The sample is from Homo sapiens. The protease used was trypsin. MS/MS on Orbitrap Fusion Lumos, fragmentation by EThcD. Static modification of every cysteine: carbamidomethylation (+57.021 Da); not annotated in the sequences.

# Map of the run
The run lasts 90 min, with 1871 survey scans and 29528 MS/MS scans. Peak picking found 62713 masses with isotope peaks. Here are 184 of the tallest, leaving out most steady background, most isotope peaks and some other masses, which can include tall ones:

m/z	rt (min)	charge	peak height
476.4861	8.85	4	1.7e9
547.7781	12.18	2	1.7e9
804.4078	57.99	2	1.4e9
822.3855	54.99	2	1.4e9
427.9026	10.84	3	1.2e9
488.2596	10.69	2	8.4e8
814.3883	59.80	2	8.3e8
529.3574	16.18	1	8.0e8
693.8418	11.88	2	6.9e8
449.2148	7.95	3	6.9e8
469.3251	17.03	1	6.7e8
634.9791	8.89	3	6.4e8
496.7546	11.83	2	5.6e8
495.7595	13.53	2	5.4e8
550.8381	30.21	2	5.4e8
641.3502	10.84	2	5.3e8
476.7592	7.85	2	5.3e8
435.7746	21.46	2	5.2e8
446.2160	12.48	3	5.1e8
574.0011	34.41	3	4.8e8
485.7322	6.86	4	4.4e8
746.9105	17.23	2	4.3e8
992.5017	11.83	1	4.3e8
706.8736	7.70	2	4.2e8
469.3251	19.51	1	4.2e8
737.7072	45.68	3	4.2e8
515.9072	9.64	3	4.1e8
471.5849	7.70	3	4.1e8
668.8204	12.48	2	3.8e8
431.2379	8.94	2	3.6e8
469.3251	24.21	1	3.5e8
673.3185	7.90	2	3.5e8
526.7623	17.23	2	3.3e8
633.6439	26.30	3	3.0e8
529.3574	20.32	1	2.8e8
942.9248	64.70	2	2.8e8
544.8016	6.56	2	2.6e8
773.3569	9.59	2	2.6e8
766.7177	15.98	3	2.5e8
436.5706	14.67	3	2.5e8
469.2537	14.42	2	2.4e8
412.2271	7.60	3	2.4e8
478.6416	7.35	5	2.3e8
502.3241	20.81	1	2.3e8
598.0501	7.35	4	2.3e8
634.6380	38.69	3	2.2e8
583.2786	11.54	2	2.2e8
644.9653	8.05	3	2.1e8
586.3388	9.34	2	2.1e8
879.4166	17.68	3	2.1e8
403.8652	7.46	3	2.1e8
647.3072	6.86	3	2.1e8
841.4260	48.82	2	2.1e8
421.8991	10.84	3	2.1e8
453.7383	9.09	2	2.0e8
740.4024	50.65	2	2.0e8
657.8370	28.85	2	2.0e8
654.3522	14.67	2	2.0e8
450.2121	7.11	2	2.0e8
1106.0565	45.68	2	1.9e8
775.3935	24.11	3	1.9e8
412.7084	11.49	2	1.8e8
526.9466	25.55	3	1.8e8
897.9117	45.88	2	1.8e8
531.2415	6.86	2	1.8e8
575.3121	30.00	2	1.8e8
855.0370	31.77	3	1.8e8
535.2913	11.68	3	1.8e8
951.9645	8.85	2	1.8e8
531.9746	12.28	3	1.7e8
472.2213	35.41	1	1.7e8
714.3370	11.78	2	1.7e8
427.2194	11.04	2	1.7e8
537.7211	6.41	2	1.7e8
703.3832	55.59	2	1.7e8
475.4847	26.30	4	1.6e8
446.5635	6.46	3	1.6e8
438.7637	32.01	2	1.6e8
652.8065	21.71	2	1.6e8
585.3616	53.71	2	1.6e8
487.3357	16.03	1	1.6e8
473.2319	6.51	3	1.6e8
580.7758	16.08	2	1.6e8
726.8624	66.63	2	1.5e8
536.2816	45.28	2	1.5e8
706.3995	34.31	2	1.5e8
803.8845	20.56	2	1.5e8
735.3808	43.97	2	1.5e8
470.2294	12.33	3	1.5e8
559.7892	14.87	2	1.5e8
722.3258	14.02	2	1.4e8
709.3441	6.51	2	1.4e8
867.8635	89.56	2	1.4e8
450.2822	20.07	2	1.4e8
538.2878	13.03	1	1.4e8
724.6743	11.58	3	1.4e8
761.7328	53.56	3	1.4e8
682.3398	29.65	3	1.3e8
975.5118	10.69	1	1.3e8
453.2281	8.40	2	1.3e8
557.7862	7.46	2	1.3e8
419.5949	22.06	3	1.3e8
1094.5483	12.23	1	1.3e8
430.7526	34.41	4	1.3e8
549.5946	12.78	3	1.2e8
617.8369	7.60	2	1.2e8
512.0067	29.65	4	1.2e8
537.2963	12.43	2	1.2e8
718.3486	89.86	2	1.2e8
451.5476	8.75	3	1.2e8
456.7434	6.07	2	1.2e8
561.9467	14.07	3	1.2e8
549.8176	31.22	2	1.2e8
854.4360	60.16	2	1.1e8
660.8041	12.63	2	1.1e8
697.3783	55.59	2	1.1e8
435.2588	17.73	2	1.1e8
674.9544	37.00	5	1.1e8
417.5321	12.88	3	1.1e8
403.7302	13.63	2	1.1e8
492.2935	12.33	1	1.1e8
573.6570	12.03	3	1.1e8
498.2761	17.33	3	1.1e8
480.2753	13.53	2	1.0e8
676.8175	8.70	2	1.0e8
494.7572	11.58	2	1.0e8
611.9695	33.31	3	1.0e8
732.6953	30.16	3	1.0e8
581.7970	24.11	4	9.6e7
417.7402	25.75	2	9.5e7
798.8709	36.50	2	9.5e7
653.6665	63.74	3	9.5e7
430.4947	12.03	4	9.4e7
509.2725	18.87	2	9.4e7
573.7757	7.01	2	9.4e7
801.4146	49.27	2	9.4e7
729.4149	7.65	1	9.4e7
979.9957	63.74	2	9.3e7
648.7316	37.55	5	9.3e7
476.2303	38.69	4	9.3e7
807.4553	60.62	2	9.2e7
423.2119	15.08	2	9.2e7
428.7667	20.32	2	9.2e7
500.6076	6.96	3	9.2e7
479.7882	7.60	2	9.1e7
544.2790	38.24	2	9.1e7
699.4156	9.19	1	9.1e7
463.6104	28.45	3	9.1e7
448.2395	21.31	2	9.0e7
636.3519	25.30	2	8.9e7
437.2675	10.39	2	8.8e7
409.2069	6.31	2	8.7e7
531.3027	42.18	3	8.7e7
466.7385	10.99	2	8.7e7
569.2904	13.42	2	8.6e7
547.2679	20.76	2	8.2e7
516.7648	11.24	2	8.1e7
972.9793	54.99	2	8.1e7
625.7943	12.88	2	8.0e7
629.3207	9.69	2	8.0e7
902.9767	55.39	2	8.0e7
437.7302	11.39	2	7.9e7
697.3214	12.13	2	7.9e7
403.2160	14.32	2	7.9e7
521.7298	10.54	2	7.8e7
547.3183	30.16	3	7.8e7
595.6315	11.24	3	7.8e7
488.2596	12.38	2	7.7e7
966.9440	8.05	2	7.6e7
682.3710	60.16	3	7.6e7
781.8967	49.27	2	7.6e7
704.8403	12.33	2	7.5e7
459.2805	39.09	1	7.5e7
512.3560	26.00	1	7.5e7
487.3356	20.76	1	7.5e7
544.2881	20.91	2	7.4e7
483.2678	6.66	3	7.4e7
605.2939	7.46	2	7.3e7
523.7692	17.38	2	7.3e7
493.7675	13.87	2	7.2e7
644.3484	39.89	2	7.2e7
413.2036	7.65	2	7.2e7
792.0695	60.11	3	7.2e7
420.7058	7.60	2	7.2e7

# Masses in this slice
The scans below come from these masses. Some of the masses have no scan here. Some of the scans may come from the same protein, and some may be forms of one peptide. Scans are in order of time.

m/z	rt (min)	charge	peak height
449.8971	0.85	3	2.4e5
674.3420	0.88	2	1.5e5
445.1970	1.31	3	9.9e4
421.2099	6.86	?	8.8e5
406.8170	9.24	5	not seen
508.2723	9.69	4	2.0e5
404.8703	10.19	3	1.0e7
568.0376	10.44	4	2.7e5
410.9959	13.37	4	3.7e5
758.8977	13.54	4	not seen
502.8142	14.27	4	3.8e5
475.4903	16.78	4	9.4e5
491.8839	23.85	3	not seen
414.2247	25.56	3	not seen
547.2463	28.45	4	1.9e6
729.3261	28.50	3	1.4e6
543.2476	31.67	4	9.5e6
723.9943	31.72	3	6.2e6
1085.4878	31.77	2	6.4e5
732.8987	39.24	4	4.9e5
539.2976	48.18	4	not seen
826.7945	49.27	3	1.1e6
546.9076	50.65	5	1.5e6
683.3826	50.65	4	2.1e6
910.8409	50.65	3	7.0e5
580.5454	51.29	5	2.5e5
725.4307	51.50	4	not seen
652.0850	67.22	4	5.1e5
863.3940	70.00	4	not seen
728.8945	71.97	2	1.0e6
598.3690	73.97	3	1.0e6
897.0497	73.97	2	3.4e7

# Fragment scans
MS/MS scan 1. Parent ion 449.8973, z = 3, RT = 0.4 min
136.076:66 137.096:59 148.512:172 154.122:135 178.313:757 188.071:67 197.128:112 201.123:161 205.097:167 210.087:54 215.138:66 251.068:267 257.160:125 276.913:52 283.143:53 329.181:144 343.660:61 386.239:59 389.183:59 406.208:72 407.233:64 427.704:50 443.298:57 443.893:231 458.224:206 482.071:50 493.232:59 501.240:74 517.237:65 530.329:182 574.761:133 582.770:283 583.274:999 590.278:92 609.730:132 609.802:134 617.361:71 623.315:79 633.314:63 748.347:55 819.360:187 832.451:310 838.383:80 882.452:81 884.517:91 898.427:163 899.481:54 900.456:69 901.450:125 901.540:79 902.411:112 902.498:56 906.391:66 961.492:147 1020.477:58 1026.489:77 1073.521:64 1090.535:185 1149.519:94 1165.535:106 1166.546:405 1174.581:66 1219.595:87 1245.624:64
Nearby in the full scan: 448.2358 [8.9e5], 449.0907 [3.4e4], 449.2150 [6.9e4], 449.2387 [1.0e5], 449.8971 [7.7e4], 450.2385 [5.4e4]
Potential peptides:
1. SKPLSSGTGEEQK, probability 0.99
Peak identities:
y5	590.28
y7	748.35
z4	517.24
z8	819.36
z9	906.39
b7^2	329.18
c4	443.30
c5	530.33
c6	617.36
c9	832.45
c10	961.49
c11	1090.54
c12^2	609.80
y2-H2O	257.16
z10+H	1020.48
z12+H	1245.62
parent-H2O^3	443.89

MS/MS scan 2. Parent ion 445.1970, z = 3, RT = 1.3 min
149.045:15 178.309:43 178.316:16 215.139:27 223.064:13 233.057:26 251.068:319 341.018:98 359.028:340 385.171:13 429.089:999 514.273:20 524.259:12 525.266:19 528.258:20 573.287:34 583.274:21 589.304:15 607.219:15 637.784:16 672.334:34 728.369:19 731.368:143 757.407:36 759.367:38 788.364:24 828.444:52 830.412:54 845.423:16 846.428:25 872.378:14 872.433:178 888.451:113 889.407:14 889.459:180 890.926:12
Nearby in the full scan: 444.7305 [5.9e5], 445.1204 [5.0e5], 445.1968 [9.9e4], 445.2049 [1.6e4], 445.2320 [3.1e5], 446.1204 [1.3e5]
Potential peptides: unassigned

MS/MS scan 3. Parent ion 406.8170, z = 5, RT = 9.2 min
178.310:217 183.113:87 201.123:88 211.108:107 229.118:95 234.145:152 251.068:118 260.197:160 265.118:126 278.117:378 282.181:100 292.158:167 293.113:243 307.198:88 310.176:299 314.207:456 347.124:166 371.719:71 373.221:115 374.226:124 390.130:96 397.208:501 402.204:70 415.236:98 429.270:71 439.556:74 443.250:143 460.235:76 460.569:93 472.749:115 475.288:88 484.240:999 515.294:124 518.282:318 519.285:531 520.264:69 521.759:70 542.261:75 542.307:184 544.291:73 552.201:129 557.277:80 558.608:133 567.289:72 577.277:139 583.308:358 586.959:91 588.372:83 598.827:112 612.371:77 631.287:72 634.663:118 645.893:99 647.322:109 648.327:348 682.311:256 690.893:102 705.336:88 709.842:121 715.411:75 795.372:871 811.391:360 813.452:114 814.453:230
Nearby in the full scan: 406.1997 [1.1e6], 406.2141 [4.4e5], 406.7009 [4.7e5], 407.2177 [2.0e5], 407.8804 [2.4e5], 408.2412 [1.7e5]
Potential peptides:
1. VRRPSESDKEDELDKVK, probability 0.90
Peak identities:
z6	715.41
z9^2	544.29
z12^2	709.84
z15^3	586.96
c5^2	307.20
c6^2	371.72
c7^2	415.24
c8^2	472.75
c11^3	439.56
c13^3	520.26
c14^3	558.61

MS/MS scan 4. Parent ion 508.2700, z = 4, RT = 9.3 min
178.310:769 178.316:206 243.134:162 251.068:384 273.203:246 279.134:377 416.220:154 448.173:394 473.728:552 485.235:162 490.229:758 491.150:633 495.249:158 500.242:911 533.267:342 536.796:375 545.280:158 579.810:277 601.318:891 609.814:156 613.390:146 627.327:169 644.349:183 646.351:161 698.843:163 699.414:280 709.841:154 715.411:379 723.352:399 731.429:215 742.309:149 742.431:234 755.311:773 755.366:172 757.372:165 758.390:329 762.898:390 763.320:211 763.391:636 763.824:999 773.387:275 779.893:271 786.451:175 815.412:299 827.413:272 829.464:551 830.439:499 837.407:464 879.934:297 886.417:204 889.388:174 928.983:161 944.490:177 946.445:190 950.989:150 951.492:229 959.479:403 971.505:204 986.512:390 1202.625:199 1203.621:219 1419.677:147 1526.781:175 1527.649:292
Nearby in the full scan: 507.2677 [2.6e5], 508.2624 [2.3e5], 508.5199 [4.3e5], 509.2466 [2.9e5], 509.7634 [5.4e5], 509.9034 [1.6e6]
Potential peptides:
1. VRRPSESDKEDELDKVK, probability 0.99
Peak identities:
y6	731.43
y10^2	609.81
z6	715.41
z7	830.44
z8	959.48
z12^2	709.84
z15^2	879.93
c2	273.20
c5	613.39
c6	742.43
c7	829.46
c8	944.49
c9^2	536.80
c10^2	601.32
c12^2	723.35
c13^2	779.89
c14^2	837.41
c16^2	950.99
z12+H	1419.68
c16^2 13C	951.49

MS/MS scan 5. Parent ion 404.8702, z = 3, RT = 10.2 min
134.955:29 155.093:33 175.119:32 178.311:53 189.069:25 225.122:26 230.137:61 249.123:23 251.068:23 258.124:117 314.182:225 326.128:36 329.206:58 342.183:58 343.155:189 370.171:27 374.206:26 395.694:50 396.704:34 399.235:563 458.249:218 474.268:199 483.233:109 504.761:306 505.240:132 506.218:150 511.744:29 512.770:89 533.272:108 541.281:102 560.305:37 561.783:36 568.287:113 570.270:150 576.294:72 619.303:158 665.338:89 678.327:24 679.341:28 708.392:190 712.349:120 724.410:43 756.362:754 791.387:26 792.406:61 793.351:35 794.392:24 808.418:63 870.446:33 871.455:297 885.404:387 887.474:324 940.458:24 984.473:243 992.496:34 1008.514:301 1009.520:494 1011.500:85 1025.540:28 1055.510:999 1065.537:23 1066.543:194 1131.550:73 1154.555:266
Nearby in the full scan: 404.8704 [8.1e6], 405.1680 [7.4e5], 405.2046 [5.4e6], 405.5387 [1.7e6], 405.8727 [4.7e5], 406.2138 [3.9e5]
Potential peptides: no confident match

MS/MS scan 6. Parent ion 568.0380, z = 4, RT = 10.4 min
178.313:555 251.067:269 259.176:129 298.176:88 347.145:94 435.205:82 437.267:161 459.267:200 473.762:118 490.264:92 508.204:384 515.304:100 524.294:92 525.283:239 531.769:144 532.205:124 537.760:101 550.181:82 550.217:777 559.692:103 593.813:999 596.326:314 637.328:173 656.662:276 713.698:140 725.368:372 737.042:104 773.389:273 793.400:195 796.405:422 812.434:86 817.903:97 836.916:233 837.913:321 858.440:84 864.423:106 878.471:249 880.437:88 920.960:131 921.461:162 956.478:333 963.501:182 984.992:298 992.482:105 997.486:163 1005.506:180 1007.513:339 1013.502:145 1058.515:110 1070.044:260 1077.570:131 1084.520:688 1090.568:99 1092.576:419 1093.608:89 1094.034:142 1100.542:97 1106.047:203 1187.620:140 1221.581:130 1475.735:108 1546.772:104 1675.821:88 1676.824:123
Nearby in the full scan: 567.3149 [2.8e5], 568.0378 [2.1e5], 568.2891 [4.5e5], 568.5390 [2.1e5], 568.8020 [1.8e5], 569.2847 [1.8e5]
Potential peptides:
1. DLGRHEARPHSQPSSAPAMPK, probability 0.99
Peak identities:
y10	1013.50
y11	1100.54
z10	997.49
z11	1084.52
z12	1221.58
z15^2	773.39
z16^2	837.91
z18^3	656.66
c4	459.27
c5	596.33
c6	725.37
c7	796.41
c9^2	525.28
c10^2	593.81
c11^2	637.33
c14^2	793.40
c15^2	836.92
c17^2	920.96
c18^2	956.48
z14+H	1475.74
z15+H	1546.77
z16+H	1675.82
c17^2 13C	921.46
z16+H 13C	1676.82

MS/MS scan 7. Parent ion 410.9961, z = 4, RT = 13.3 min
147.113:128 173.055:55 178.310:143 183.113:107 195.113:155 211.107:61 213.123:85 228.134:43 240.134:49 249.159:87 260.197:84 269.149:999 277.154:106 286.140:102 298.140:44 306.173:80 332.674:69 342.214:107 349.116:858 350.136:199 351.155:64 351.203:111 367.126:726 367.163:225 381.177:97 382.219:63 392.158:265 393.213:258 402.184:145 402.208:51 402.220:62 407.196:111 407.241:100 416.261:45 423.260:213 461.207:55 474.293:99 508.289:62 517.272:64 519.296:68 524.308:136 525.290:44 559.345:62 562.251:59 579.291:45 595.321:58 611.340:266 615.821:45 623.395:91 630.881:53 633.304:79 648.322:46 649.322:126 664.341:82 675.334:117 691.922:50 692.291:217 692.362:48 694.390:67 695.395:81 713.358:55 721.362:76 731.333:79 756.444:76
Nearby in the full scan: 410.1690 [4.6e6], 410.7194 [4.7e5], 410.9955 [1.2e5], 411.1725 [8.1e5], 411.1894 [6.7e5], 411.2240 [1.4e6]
Potential peptides:
1. AGVHIKLPNLGKHEK, probability 0.90
Peak identities:
y1	147.11
z4	525.29
z6	695.40
z11^2	630.88
b3	228.13
c4	382.22
c6	623.40
c9^2	474.29
c11^2	559.35
c13^2	691.92
c14^2	756.44
y6-NH3	694.39

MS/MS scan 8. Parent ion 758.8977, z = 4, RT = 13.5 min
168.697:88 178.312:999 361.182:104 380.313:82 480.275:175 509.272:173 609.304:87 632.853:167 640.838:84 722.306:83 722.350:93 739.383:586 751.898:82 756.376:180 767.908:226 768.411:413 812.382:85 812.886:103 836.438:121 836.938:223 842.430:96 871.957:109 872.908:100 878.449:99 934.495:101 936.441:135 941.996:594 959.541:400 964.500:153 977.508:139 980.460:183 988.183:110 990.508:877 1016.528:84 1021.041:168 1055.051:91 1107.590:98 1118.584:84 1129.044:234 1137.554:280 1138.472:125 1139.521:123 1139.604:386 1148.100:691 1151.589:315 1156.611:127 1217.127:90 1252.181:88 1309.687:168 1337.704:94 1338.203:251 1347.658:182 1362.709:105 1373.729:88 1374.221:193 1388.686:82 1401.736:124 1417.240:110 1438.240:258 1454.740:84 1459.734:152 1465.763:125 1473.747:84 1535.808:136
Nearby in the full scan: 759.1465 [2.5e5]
Potential peptides:
1. SQQQLHSPALSPAHSPAKQPLGKPDQER, probability 0.99
Peak identities:
z6	756.38
z10	1151.59
z14^2	767.91
z15^2	836.44
z16^2	871.96
z22^2	1148.10
z26^3	934.50
b6	722.35
c3	361.18
c6	739.38
c10	1107.59
c13	1362.71
c16^2	842.43
c18^2	942.00
c22^2	1139.60
c24^2	1252.18
c25^2	1309.69
c26^2	1373.73
c27^2	1438.24
y7-NH3	812.38
z14+H	1535.81
z14^2 13C	768.41
z15^2 13C	836.94
c26^2 13C	1374.22

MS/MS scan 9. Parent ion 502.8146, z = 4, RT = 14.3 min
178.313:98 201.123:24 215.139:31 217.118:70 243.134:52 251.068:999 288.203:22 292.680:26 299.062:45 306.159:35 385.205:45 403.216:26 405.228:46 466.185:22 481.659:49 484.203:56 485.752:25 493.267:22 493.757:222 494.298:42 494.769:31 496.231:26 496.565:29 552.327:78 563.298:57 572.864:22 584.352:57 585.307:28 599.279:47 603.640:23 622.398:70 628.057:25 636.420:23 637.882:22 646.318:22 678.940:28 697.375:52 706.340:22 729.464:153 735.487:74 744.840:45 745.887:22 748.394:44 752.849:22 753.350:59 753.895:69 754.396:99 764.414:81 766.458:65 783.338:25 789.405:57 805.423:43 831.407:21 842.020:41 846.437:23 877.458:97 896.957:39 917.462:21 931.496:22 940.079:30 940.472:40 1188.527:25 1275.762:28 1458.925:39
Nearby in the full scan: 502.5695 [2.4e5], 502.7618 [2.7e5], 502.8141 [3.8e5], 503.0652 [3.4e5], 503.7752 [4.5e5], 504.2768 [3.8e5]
Potential peptides:
1. KPAKPPVSPKPVLTQPVPK, probability 0.90
Peak identities:
z5	552.33
z7	766.46
z12^2	637.88
c6	636.42
c7	735.49
c11^2	572.86
c12^2	622.40
c13^2	678.94
c14^2	729.46
c16^2	842.02
c18^2	940.08
z12+H	1275.76

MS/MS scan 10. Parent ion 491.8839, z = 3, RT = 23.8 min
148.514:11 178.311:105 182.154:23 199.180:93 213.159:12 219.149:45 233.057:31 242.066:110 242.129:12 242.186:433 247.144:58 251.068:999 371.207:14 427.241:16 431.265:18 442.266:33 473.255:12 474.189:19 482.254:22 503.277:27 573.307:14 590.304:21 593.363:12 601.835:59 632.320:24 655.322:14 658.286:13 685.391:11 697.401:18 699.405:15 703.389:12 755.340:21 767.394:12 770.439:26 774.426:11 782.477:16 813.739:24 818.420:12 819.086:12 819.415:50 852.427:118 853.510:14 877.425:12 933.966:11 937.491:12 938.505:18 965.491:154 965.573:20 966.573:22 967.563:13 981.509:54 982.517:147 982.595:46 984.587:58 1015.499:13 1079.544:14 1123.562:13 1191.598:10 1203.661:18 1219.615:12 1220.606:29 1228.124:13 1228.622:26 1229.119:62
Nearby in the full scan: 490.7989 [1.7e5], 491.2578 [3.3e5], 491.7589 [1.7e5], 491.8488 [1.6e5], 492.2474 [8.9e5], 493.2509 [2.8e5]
Potential peptides:
1. SAEEAYEEMMRK, probability 0.60
Peak identities:
y10^2	658.29

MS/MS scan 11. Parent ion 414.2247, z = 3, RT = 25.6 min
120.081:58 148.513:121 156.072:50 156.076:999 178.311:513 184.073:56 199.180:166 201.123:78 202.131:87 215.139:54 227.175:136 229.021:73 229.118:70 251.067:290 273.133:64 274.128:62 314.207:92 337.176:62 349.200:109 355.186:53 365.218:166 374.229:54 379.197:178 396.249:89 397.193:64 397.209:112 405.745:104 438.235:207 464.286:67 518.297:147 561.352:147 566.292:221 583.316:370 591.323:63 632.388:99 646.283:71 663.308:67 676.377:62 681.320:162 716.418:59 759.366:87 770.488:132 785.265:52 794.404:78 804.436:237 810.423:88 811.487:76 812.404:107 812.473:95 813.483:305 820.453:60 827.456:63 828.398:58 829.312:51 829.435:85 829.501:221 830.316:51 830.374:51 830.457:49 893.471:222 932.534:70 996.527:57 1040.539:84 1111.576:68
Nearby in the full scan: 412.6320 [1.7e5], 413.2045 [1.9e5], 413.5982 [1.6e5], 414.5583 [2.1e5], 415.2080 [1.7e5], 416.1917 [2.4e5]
Potential peptides:
1. EYKAGDLVFAK, probability 0.99
Peak identities:
y3	365.22
y4	464.29
y8	820.45
z2	202.13
z3	349.20
z5	561.35
z6	676.38
z8	804.44
z9	932.53
c3	438.24
c5	566.29
c6	681.32
c7	794.40
c8	893.47
c9	1040.54
c10	1111.58
y2-NH3	201.12
b6-H2O	646.28
b7-H2O	759.37
imm(F)	120.08

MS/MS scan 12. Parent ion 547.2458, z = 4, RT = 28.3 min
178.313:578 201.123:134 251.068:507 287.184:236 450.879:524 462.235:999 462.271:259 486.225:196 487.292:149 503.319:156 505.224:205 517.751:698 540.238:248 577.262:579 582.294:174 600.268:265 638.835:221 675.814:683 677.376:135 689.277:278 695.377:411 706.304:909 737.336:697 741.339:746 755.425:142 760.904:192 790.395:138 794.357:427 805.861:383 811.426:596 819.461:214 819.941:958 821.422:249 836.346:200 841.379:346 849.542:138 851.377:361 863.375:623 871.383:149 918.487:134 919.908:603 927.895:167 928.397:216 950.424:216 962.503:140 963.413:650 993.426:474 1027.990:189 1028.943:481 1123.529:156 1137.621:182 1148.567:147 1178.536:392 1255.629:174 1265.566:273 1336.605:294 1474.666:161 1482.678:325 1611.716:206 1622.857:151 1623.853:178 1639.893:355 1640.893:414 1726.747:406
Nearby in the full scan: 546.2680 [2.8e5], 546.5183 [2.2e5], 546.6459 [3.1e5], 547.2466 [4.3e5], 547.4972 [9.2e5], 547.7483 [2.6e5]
Potential peptides:
1. FPAEDEFPDLSAHNNHM[Oxidation]AK, probability 0.99
Peak identities:
y12^2	675.81
y12^3	450.88
y15^2	871.38
z4	486.23
z5	600.27
z7	851.38
z9^2	505.22
z13^2	741.34
z14^2	805.86
z15^2	863.38
z16^2	927.90
z17^2	963.41
b6	689.28
b7	836.35
c4	462.24
c5	577.26
c6	706.30
c8	950.42
c10	1178.54
c11	1265.57
c12	1336.61
c13^2	737.34
c14^2	794.36
c16^2	919.91
c17^2	993.43
c18^2	1028.94
y2-NH3	201.12
z10+H	1123.53
z13+H	1482.68
z14+H	1611.72
z15+H	1726.75
z16^2 13C	928.40

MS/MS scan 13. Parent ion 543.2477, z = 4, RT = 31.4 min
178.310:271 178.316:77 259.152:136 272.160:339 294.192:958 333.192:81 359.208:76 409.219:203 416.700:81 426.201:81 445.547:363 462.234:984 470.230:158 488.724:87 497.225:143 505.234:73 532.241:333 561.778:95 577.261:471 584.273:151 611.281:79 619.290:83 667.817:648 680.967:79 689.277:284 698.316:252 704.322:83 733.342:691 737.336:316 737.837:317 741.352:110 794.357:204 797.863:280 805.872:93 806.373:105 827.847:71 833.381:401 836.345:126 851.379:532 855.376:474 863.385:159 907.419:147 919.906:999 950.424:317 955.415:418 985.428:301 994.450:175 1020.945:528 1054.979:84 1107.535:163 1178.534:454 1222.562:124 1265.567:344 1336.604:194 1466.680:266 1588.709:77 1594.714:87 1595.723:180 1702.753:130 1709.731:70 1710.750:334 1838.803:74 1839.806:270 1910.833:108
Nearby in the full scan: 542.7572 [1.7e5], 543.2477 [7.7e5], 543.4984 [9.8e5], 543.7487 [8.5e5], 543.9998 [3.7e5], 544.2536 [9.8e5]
Relative to scan 12, this peptide measures about 15.99 Da lighter. Recurring here: that scan's c5, c8, c10, c11, c12, c13^2, c14^2 and c16^2. Shifted by that mass, divided by the ion's charge: scan 12's c17^2 to 985.43, c18^2 to 1020.95, y12^2 to 667.82, y12^3 to 445.55, y15^2 to 863.39.
Potential peptides:
1. FPAEDEFPDLSAHNNHMAK, probability 0.99
Peak identities:
y7^2	426.20
y9^2	505.23
y10^2	561.78
y11^2	619.29
y12^2	667.82
y12^3	445.55
y13^2	741.35
y14^2	805.87
y15^2	863.39
z4	470.23
z5	584.27
z6	698.32
z9^2	497.23
z11^2	611.28
z13^2	733.34
z14	1594.71
z14^2	797.86
z14^3	532.24
z15	1709.73
z15^2	855.38
z17^2	955.42
b6	689.28
b7	836.35
c3	333.19
c4	462.23
c5	577.26
c8	950.42
c10	1178.53
c11	1265.57
c12	1336.60
c13^2	737.34
c14^2	794.36
c16	1838.80
c16^2	919.91
c17^2	985.43
c18^2	1020.95
c18^3	680.97
z8+H	907.42
z9+H	994.45
z10+H	1107.54
z11+H	1222.56
z13+H	1466.68
z14+H	1595.72
z15+H	1710.75
z16+H	1839.81
z17+H	1910.83
int. LSA	272.16
int. LSAH	409.22
c13^2 13C	737.84
y14^2 13C	806.37

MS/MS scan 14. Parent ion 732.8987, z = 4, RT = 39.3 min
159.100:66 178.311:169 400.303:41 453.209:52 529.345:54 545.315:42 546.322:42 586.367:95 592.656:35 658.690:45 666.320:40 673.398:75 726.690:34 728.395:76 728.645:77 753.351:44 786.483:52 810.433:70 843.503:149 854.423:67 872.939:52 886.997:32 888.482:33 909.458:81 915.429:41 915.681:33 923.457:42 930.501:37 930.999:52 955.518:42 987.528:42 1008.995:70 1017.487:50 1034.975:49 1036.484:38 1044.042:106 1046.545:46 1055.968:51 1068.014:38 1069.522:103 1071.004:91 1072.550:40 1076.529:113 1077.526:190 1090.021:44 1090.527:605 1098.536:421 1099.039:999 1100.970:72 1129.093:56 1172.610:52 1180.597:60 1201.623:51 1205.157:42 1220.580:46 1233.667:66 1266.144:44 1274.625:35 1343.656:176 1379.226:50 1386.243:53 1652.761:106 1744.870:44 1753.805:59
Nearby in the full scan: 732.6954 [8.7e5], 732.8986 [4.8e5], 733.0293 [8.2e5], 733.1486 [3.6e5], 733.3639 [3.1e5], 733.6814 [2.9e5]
Potential peptides:
1. RLLEGSLGEPTPLPPPTSQQPPVGAPHR, probability 0.99
Peak identities:
y17^2	888.48
y17^3	592.66
y19^2	987.53
y19^3	658.69
z1	159.10
z18^2	931.00
z20^2	1044.04
z21^2	1072.55
z22^2	1129.09
z23^2	1172.61
b9	955.52
c3	400.30
c4	529.35
c5	586.37
c6	673.40
c7	786.48
c8	843.50
c17^2	887.00
c23^2	1205.16
c24^2	1233.67
c27^2	1386.24
parent-H2O^4	728.40
parent-NH3^4	728.65

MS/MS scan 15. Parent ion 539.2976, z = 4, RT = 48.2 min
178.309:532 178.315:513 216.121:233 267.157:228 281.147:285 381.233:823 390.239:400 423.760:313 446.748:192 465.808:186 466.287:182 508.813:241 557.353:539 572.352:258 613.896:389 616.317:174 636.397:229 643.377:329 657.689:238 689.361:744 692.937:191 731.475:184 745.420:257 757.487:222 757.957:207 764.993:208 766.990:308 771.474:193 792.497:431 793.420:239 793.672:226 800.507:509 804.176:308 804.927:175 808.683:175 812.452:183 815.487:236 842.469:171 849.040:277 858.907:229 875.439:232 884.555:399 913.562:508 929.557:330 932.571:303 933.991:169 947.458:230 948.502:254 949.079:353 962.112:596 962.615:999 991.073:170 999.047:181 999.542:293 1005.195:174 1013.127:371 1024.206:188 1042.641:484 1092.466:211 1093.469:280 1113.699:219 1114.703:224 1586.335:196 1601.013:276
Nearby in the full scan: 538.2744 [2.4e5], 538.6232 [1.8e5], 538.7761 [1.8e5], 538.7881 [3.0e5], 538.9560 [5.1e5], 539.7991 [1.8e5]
Potential peptides: not identified

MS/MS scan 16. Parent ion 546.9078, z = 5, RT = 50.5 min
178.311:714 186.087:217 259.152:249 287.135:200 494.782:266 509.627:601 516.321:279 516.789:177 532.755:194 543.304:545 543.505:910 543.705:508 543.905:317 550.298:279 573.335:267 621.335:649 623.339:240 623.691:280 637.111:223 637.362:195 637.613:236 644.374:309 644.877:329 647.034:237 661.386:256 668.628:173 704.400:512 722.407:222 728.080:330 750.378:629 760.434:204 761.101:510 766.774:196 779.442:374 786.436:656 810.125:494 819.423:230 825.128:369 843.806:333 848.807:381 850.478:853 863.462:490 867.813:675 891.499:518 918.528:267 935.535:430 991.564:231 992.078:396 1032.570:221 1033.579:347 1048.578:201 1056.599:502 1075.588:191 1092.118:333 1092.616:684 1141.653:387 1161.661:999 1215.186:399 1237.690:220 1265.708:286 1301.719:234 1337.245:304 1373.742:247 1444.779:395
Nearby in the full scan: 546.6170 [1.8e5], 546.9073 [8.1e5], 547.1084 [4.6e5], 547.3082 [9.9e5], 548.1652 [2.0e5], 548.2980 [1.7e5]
Potential peptides:
1. ANTFVAELKGLDPARVNVPVIGGHAGK, probability 0.99
Peak identities:
y17^2	850.48
z3	259.15
z7	623.34
z8	722.41
z10	918.53
z11	1032.57
z11^2	516.79
z13^2	644.37
z19^3	623.69
z20^3	661.39
z21^3	704.40
z22^3	728.08
z23^3	761.10
z24^3	810.13
z25^3	843.81
b2	186.09
b3	287.14
c5	550.30
c6	621.34
c7	750.38
c8	863.46
c9	991.56
c11	1161.66
c13	1373.74
c14	1444.78
c22^3	760.43
c23^3	779.44
c24^3	825.13
c25^3	848.81
c26^3	867.81
z11+H	1033.58
parent-H2O^5	543.30
parent-NH3^5	543.51
parent-NH3^5 13C	543.71
parent-NH3^5 13C2	543.91
z13^2 13C	644.88

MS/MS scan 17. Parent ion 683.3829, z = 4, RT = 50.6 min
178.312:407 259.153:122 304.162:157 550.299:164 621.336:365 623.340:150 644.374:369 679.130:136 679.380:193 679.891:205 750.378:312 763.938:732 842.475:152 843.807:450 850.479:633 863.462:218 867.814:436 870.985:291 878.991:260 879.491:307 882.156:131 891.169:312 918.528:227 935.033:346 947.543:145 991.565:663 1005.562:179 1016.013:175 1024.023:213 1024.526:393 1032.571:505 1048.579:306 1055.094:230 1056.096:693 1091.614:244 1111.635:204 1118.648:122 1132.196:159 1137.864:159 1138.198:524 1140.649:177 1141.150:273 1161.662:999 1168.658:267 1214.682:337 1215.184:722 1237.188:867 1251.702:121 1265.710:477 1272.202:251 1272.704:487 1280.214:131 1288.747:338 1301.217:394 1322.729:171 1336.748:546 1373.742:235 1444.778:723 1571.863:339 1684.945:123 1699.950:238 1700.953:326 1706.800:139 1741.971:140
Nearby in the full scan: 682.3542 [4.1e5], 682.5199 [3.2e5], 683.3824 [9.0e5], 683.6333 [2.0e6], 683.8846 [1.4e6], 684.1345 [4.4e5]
The same neutral mass as scan 16, in a different charge state and at about the same time. Recurring here: that scan's c26^3, y17^2, z3, z7, z10, z11, z13^2 and z25^3.
Potential peptides:
1. ANTFVAELKGLDPARVNVPVIGGHAGK, probability 0.99
Peak identities:
y17	1699.95
y17^2	850.48
y18^2	878.99
z3	259.15
z7	623.34
z10	918.53
z11	1032.57
z13^2	644.37
z14^2	679.89
z17^2	842.48
z18^2	870.99
z19^2	935.03
z21^2	1056.10
z22^2	1091.61
z23^2	1141.15
z24^2	1214.68
z25^3	843.81
c3	304.16
c5	550.30
c6	621.34
c7	750.38
c8	863.46
c9	991.57
c11	1161.66
c13	1373.74
c14	1444.78
c19^2	1005.56
c20^2	1055.09
c21^2	1111.64
c23^2	1168.66
c24^2	1237.19
c25^2	1272.70
c26^2	1301.22
c26^3	867.81
y23-NH3^2	1140.65
z13+H	1288.75
z16+H	1571.86
z17+H	1684.95
z18+H	1741.97
parent-NH3^4	679.13
parent-NH3^4 13C	679.38
y18^2 13C	879.49
z24^2 13C	1215.18
y17 13C	1700.95

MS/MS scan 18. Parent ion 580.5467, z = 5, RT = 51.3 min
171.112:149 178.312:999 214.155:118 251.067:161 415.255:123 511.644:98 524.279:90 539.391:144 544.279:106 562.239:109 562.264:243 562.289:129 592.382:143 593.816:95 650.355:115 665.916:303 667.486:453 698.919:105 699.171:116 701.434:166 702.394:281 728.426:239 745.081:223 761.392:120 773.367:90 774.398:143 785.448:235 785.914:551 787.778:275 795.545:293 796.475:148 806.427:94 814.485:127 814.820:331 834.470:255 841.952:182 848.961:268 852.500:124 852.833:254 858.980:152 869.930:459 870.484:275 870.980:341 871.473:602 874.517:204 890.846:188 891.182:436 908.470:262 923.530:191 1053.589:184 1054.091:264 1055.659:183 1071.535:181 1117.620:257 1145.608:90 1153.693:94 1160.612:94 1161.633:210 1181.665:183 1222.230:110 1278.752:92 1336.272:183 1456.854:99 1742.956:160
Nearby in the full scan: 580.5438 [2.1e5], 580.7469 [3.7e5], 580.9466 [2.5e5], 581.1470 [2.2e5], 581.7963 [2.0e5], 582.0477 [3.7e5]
Potential peptides:
1. VLIPVKQYPKFNFVGKILGPQGNTIK, probability 0.99
Peak identities:
z14^2	728.43
z15^2	785.45
z16^2	858.98
z19^3	702.39
z20^3	745.08
z21^3	787.78
z24^3	890.85
c5	539.39
c6	667.49
c7	795.55
c9	1055.66
c10^2	592.38
c11^2	665.92
c13^2	796.48
c15^2	874.52
c18^3	701.43
c22^3	814.49
c23^3	852.50
z11+H	1153.69
z14+H	1456.85
c22^3 13C	814.82
c23^3 13C	852.83
z24^3 13C	891.18

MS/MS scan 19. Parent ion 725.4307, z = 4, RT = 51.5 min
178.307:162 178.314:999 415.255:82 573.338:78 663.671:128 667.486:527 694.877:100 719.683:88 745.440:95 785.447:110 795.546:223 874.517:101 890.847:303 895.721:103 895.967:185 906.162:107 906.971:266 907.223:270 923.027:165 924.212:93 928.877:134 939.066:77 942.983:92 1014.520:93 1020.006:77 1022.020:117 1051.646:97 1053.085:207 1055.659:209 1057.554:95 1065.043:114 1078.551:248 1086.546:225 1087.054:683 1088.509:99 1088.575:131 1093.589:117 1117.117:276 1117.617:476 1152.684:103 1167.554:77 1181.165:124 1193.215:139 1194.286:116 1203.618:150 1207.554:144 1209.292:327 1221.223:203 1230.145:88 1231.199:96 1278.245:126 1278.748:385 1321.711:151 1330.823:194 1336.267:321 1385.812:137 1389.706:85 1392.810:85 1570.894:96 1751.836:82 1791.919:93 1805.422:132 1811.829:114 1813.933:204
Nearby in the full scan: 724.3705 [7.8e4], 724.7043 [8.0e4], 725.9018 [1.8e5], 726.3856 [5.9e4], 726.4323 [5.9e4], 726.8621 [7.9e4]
The same neutral mass as scan 18, at another charge and at about the same time. The peaks in common include that scan's c6, c7, c9, c15^2, z15^2 and z24^3.
Potential peptides:
1. VLIPVKQYPKFNFVGKILGPQGNTIK, probability 0.90
Peak identities:
z11	1152.68
z15^2	785.45
z17^2	923.03
z19^2	1053.09
z20^2	1117.12
z21^2	1181.17
z24^3	890.85
c6	667.49
c7	795.55
c9	1055.66
c11	1330.82
c15^2	874.52
c18^2	1051.65
c22^2	1221.22
c23^2	1278.25
z15+H	1570.89
z20^2 13C	1117.62

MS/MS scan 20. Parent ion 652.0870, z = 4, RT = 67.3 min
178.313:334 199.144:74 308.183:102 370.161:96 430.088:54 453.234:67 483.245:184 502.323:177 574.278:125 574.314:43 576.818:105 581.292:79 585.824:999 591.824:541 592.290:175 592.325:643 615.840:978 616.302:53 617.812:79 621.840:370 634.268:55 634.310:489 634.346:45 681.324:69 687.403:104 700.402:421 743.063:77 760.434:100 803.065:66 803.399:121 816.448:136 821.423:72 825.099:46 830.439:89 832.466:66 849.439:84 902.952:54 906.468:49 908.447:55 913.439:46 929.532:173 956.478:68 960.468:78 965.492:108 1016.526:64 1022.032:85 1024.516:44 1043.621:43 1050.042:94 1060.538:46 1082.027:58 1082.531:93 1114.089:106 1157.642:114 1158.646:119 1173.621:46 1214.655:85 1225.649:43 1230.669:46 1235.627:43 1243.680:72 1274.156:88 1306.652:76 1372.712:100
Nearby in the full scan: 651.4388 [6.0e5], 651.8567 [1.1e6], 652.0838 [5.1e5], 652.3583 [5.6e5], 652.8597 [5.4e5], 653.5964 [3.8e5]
Potential peptides:
1. VVLDDKDYFLFRDGDILGKYVD, probability 0.99
Peak identities:
y5	581.29
y19^4	574.28
y20^3	803.07
z8	906.47
z11^2	617.81
z14^2	821.42
z15^2	902.95
z16^2	960.47
z17^2	1024.52
z18^2	1082.03
b2	199.14
b16^2	956.48
c6	687.40
c8	965.49
c8^2	483.25
c10	1225.65
c11	1372.71
c15^2	908.45
c18^2	1050.04
c19^2	1114.09
c19^3	743.06
c21^3	830.44
y8-NH3^2	453.23
z11+H	1235.63
y20^3 13C	803.40
z18^2 13C	1082.53

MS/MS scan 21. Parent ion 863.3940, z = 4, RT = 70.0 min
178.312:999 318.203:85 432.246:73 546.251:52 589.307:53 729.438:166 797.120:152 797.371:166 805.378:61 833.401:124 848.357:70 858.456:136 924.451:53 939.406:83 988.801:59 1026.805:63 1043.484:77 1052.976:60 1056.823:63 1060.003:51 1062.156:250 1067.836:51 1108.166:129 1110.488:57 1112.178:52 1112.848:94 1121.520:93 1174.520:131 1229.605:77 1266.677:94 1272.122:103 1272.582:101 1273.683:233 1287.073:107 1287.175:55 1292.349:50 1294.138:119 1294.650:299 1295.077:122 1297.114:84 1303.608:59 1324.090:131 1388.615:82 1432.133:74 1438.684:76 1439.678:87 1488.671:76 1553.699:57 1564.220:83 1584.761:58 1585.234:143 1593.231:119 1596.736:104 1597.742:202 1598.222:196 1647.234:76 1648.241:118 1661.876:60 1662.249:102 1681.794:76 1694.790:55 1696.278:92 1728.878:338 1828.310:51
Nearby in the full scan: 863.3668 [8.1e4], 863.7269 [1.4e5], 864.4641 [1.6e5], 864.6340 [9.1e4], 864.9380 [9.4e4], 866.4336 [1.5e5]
Potential peptides:
1. [Acetyl]-AEDADMRNELEEMQRRADQLADESLESTR, probability 0.90
Peak identities:
z5	589.31
z7	805.38
z18^2	1060.00
c7	848.36
c15^2	939.41
c17^2	1052.98
c18^2	1110.49
c19^2	1174.52
c22^2	1324.09
c23^2	1388.62
c24^2	1432.13
c25^2	1488.67
c28^2	1647.23
y15-H2O	1728.88

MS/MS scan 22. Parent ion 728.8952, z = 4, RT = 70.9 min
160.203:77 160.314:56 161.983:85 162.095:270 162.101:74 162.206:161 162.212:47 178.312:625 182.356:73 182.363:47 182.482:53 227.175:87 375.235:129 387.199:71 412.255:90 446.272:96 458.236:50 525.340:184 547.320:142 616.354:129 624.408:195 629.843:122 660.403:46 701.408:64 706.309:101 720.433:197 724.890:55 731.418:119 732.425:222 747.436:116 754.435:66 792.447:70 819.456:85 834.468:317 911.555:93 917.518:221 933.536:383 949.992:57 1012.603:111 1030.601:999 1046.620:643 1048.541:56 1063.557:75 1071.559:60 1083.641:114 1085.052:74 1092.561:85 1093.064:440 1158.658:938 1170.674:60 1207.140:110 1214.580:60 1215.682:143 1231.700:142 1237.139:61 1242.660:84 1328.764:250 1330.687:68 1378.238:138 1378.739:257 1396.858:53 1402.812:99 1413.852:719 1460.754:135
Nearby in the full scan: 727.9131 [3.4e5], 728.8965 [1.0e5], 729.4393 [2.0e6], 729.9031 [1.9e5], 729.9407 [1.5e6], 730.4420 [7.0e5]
Potential peptides:
1. TIIPLISQCTPKVDFPQDQLTALTGR, probability 0.60
Peak identities:
y4	446.27
z12	1330.69
c14^2	792.45
c21^2	1207.14
c22^2	1242.66
c25^2	1378.24
c25^2 13C	1378.74
Probably co-isolated: LIGQIVSSITASLR (2+), giving b2 227.18, y3 375.24, b4 412.26, b5 525.34, y5 547.32, b6 624.41, y6 660.40, y7 747.44, y8 834.47, b9 911.56, y9 933.54, b10 1012.60, y10 1046.62, b11 1083.64, b12 1170.67, y12 1231.70

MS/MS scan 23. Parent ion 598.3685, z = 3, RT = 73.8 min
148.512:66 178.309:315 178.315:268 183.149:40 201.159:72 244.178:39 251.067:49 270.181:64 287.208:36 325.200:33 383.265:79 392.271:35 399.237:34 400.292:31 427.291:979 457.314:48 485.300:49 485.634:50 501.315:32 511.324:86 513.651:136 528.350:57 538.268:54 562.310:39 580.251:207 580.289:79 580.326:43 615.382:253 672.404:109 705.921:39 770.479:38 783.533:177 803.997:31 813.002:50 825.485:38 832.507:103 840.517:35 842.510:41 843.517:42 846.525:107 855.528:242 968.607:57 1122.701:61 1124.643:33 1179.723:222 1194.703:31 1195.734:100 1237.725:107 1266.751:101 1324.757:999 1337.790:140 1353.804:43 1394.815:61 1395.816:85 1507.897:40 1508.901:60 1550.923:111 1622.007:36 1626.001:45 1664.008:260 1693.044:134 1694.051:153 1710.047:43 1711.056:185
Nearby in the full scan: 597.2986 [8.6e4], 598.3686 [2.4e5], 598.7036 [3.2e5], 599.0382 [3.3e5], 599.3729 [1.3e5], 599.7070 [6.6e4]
Potential peptides:
1. VAVLGASGGIGQPLSLLLK, probability 0.99
Peak identities:
y7	783.53
y7^2	392.27
y9	968.61
y12	1195.73
y14	1353.80
y15^2	705.92
z2	244.18
z11	1122.70
z12	1179.72
z13	1266.75
z14	1337.79
z15	1394.82
z16	1507.90
b3	270.18
b4	383.27
b6	511.32
b10	825.49
c3	287.21
c4	400.29
c5	457.31
c6	528.35
c7	615.38
c8	672.40
c10	842.51
c13	1124.64
c14	1237.73
c15	1324.76
c17	1550.92
c18	1664.01
z15+H	1395.82
z16+H	1508.90
int. LSLL	427.29
c10 13C	843.52

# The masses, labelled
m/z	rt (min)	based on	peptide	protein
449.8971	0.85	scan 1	SKPLSSGTGEEQK	BSN
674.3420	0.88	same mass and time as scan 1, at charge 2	SKPLSSGTGEEQK	BSN
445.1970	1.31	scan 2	unassigned	-
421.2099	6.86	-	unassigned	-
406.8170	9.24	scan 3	VRRPSESDKEDELDKVK	AKAP12
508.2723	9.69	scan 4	VRRPSESDKEDELDKVK	AKAP12
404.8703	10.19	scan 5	unassigned	-
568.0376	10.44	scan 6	DLGRHEARPHSQPSSAPAMPK	BSN
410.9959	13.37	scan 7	AGVHIKLPNLGKHEK	CKB
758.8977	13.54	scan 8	SQQQLHSPALSPAHSPAKQPLGKPDQER	BSN
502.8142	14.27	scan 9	KPAKPPVSPKPVLTQPVPK	CASKIN1
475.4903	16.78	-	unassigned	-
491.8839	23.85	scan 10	SAEEAYEEMMRK (uncertain)	BSN, if the peptide is right
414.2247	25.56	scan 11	EYKAGDLVFAK	HDGFL3
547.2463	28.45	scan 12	FPAEDEFPDLSAHNNHM[Oxidation]AK	CKB
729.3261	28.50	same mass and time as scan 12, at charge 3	FPAEDEFPDLSAHNNHM[Oxidation]AK	CKB
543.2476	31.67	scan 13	FPAEDEFPDLSAHNNHMAK	CKB
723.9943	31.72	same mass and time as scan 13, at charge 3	FPAEDEFPDLSAHNNHMAK	CKB
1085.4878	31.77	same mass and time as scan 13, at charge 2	FPAEDEFPDLSAHNNHMAK	CKB
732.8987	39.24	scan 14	RLLEGSLGEPTPLPPPTSQQPPVGAPHR	BSN
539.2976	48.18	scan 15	unassigned	-
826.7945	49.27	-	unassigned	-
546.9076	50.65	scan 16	ANTFVAELKGLDPARVNVPVIGGHAGK	MDH2
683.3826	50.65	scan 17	ANTFVAELKGLDPARVNVPVIGGHAGK	MDH2
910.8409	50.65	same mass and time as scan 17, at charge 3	ANTFVAELKGLDPARVNVPVIGGHAGK	MDH2
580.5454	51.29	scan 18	VLIPVKQYPKFNFVGKILGPQGNTIK	KHDRBS1
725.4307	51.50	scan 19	VLIPVKQYPKFNFVGKILGPQGNTIK	KHDRBS1
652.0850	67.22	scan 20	VVLDDKDYFLFRDGDILGKYVD	HSPE1
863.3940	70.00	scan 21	[Acetyl]-AEDADMRNELEEMQRRADQLADESLESTR	SNAP25
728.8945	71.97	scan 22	TIIPLISQCTPKVDFPQDQLTALTGR (uncertain)	MDH2, if the peptide is right
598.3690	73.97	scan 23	VAVLGASGGIGQPLSLLLK	MDH2
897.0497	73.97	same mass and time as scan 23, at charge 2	VAVLGASGGIGQPLSLLLK	MDH2

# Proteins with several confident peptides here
- Scans 1, 6, 8 and 14: 4 peptides of Protein bassoon (BSN, Q9UPA5). These scans cover residues 238-265, 519-546, 746-758 and 3673-3693 of its 3926 residues. Scan 10 may belong here too.
- Scans 7, 12 and 13: 2 peptides of Creatine kinase B-type (CKB, P12277). These scans cover residues 14-32 and 293-307 of its 381 residues.
- Scans 16, 17 and 23: 2 peptides of Malate dehydrogenase, mitochondrial (MDH2, P40926). These scans cover residues 27-45 and 177-203 of its 338 residues. Scan 22 may belong here too.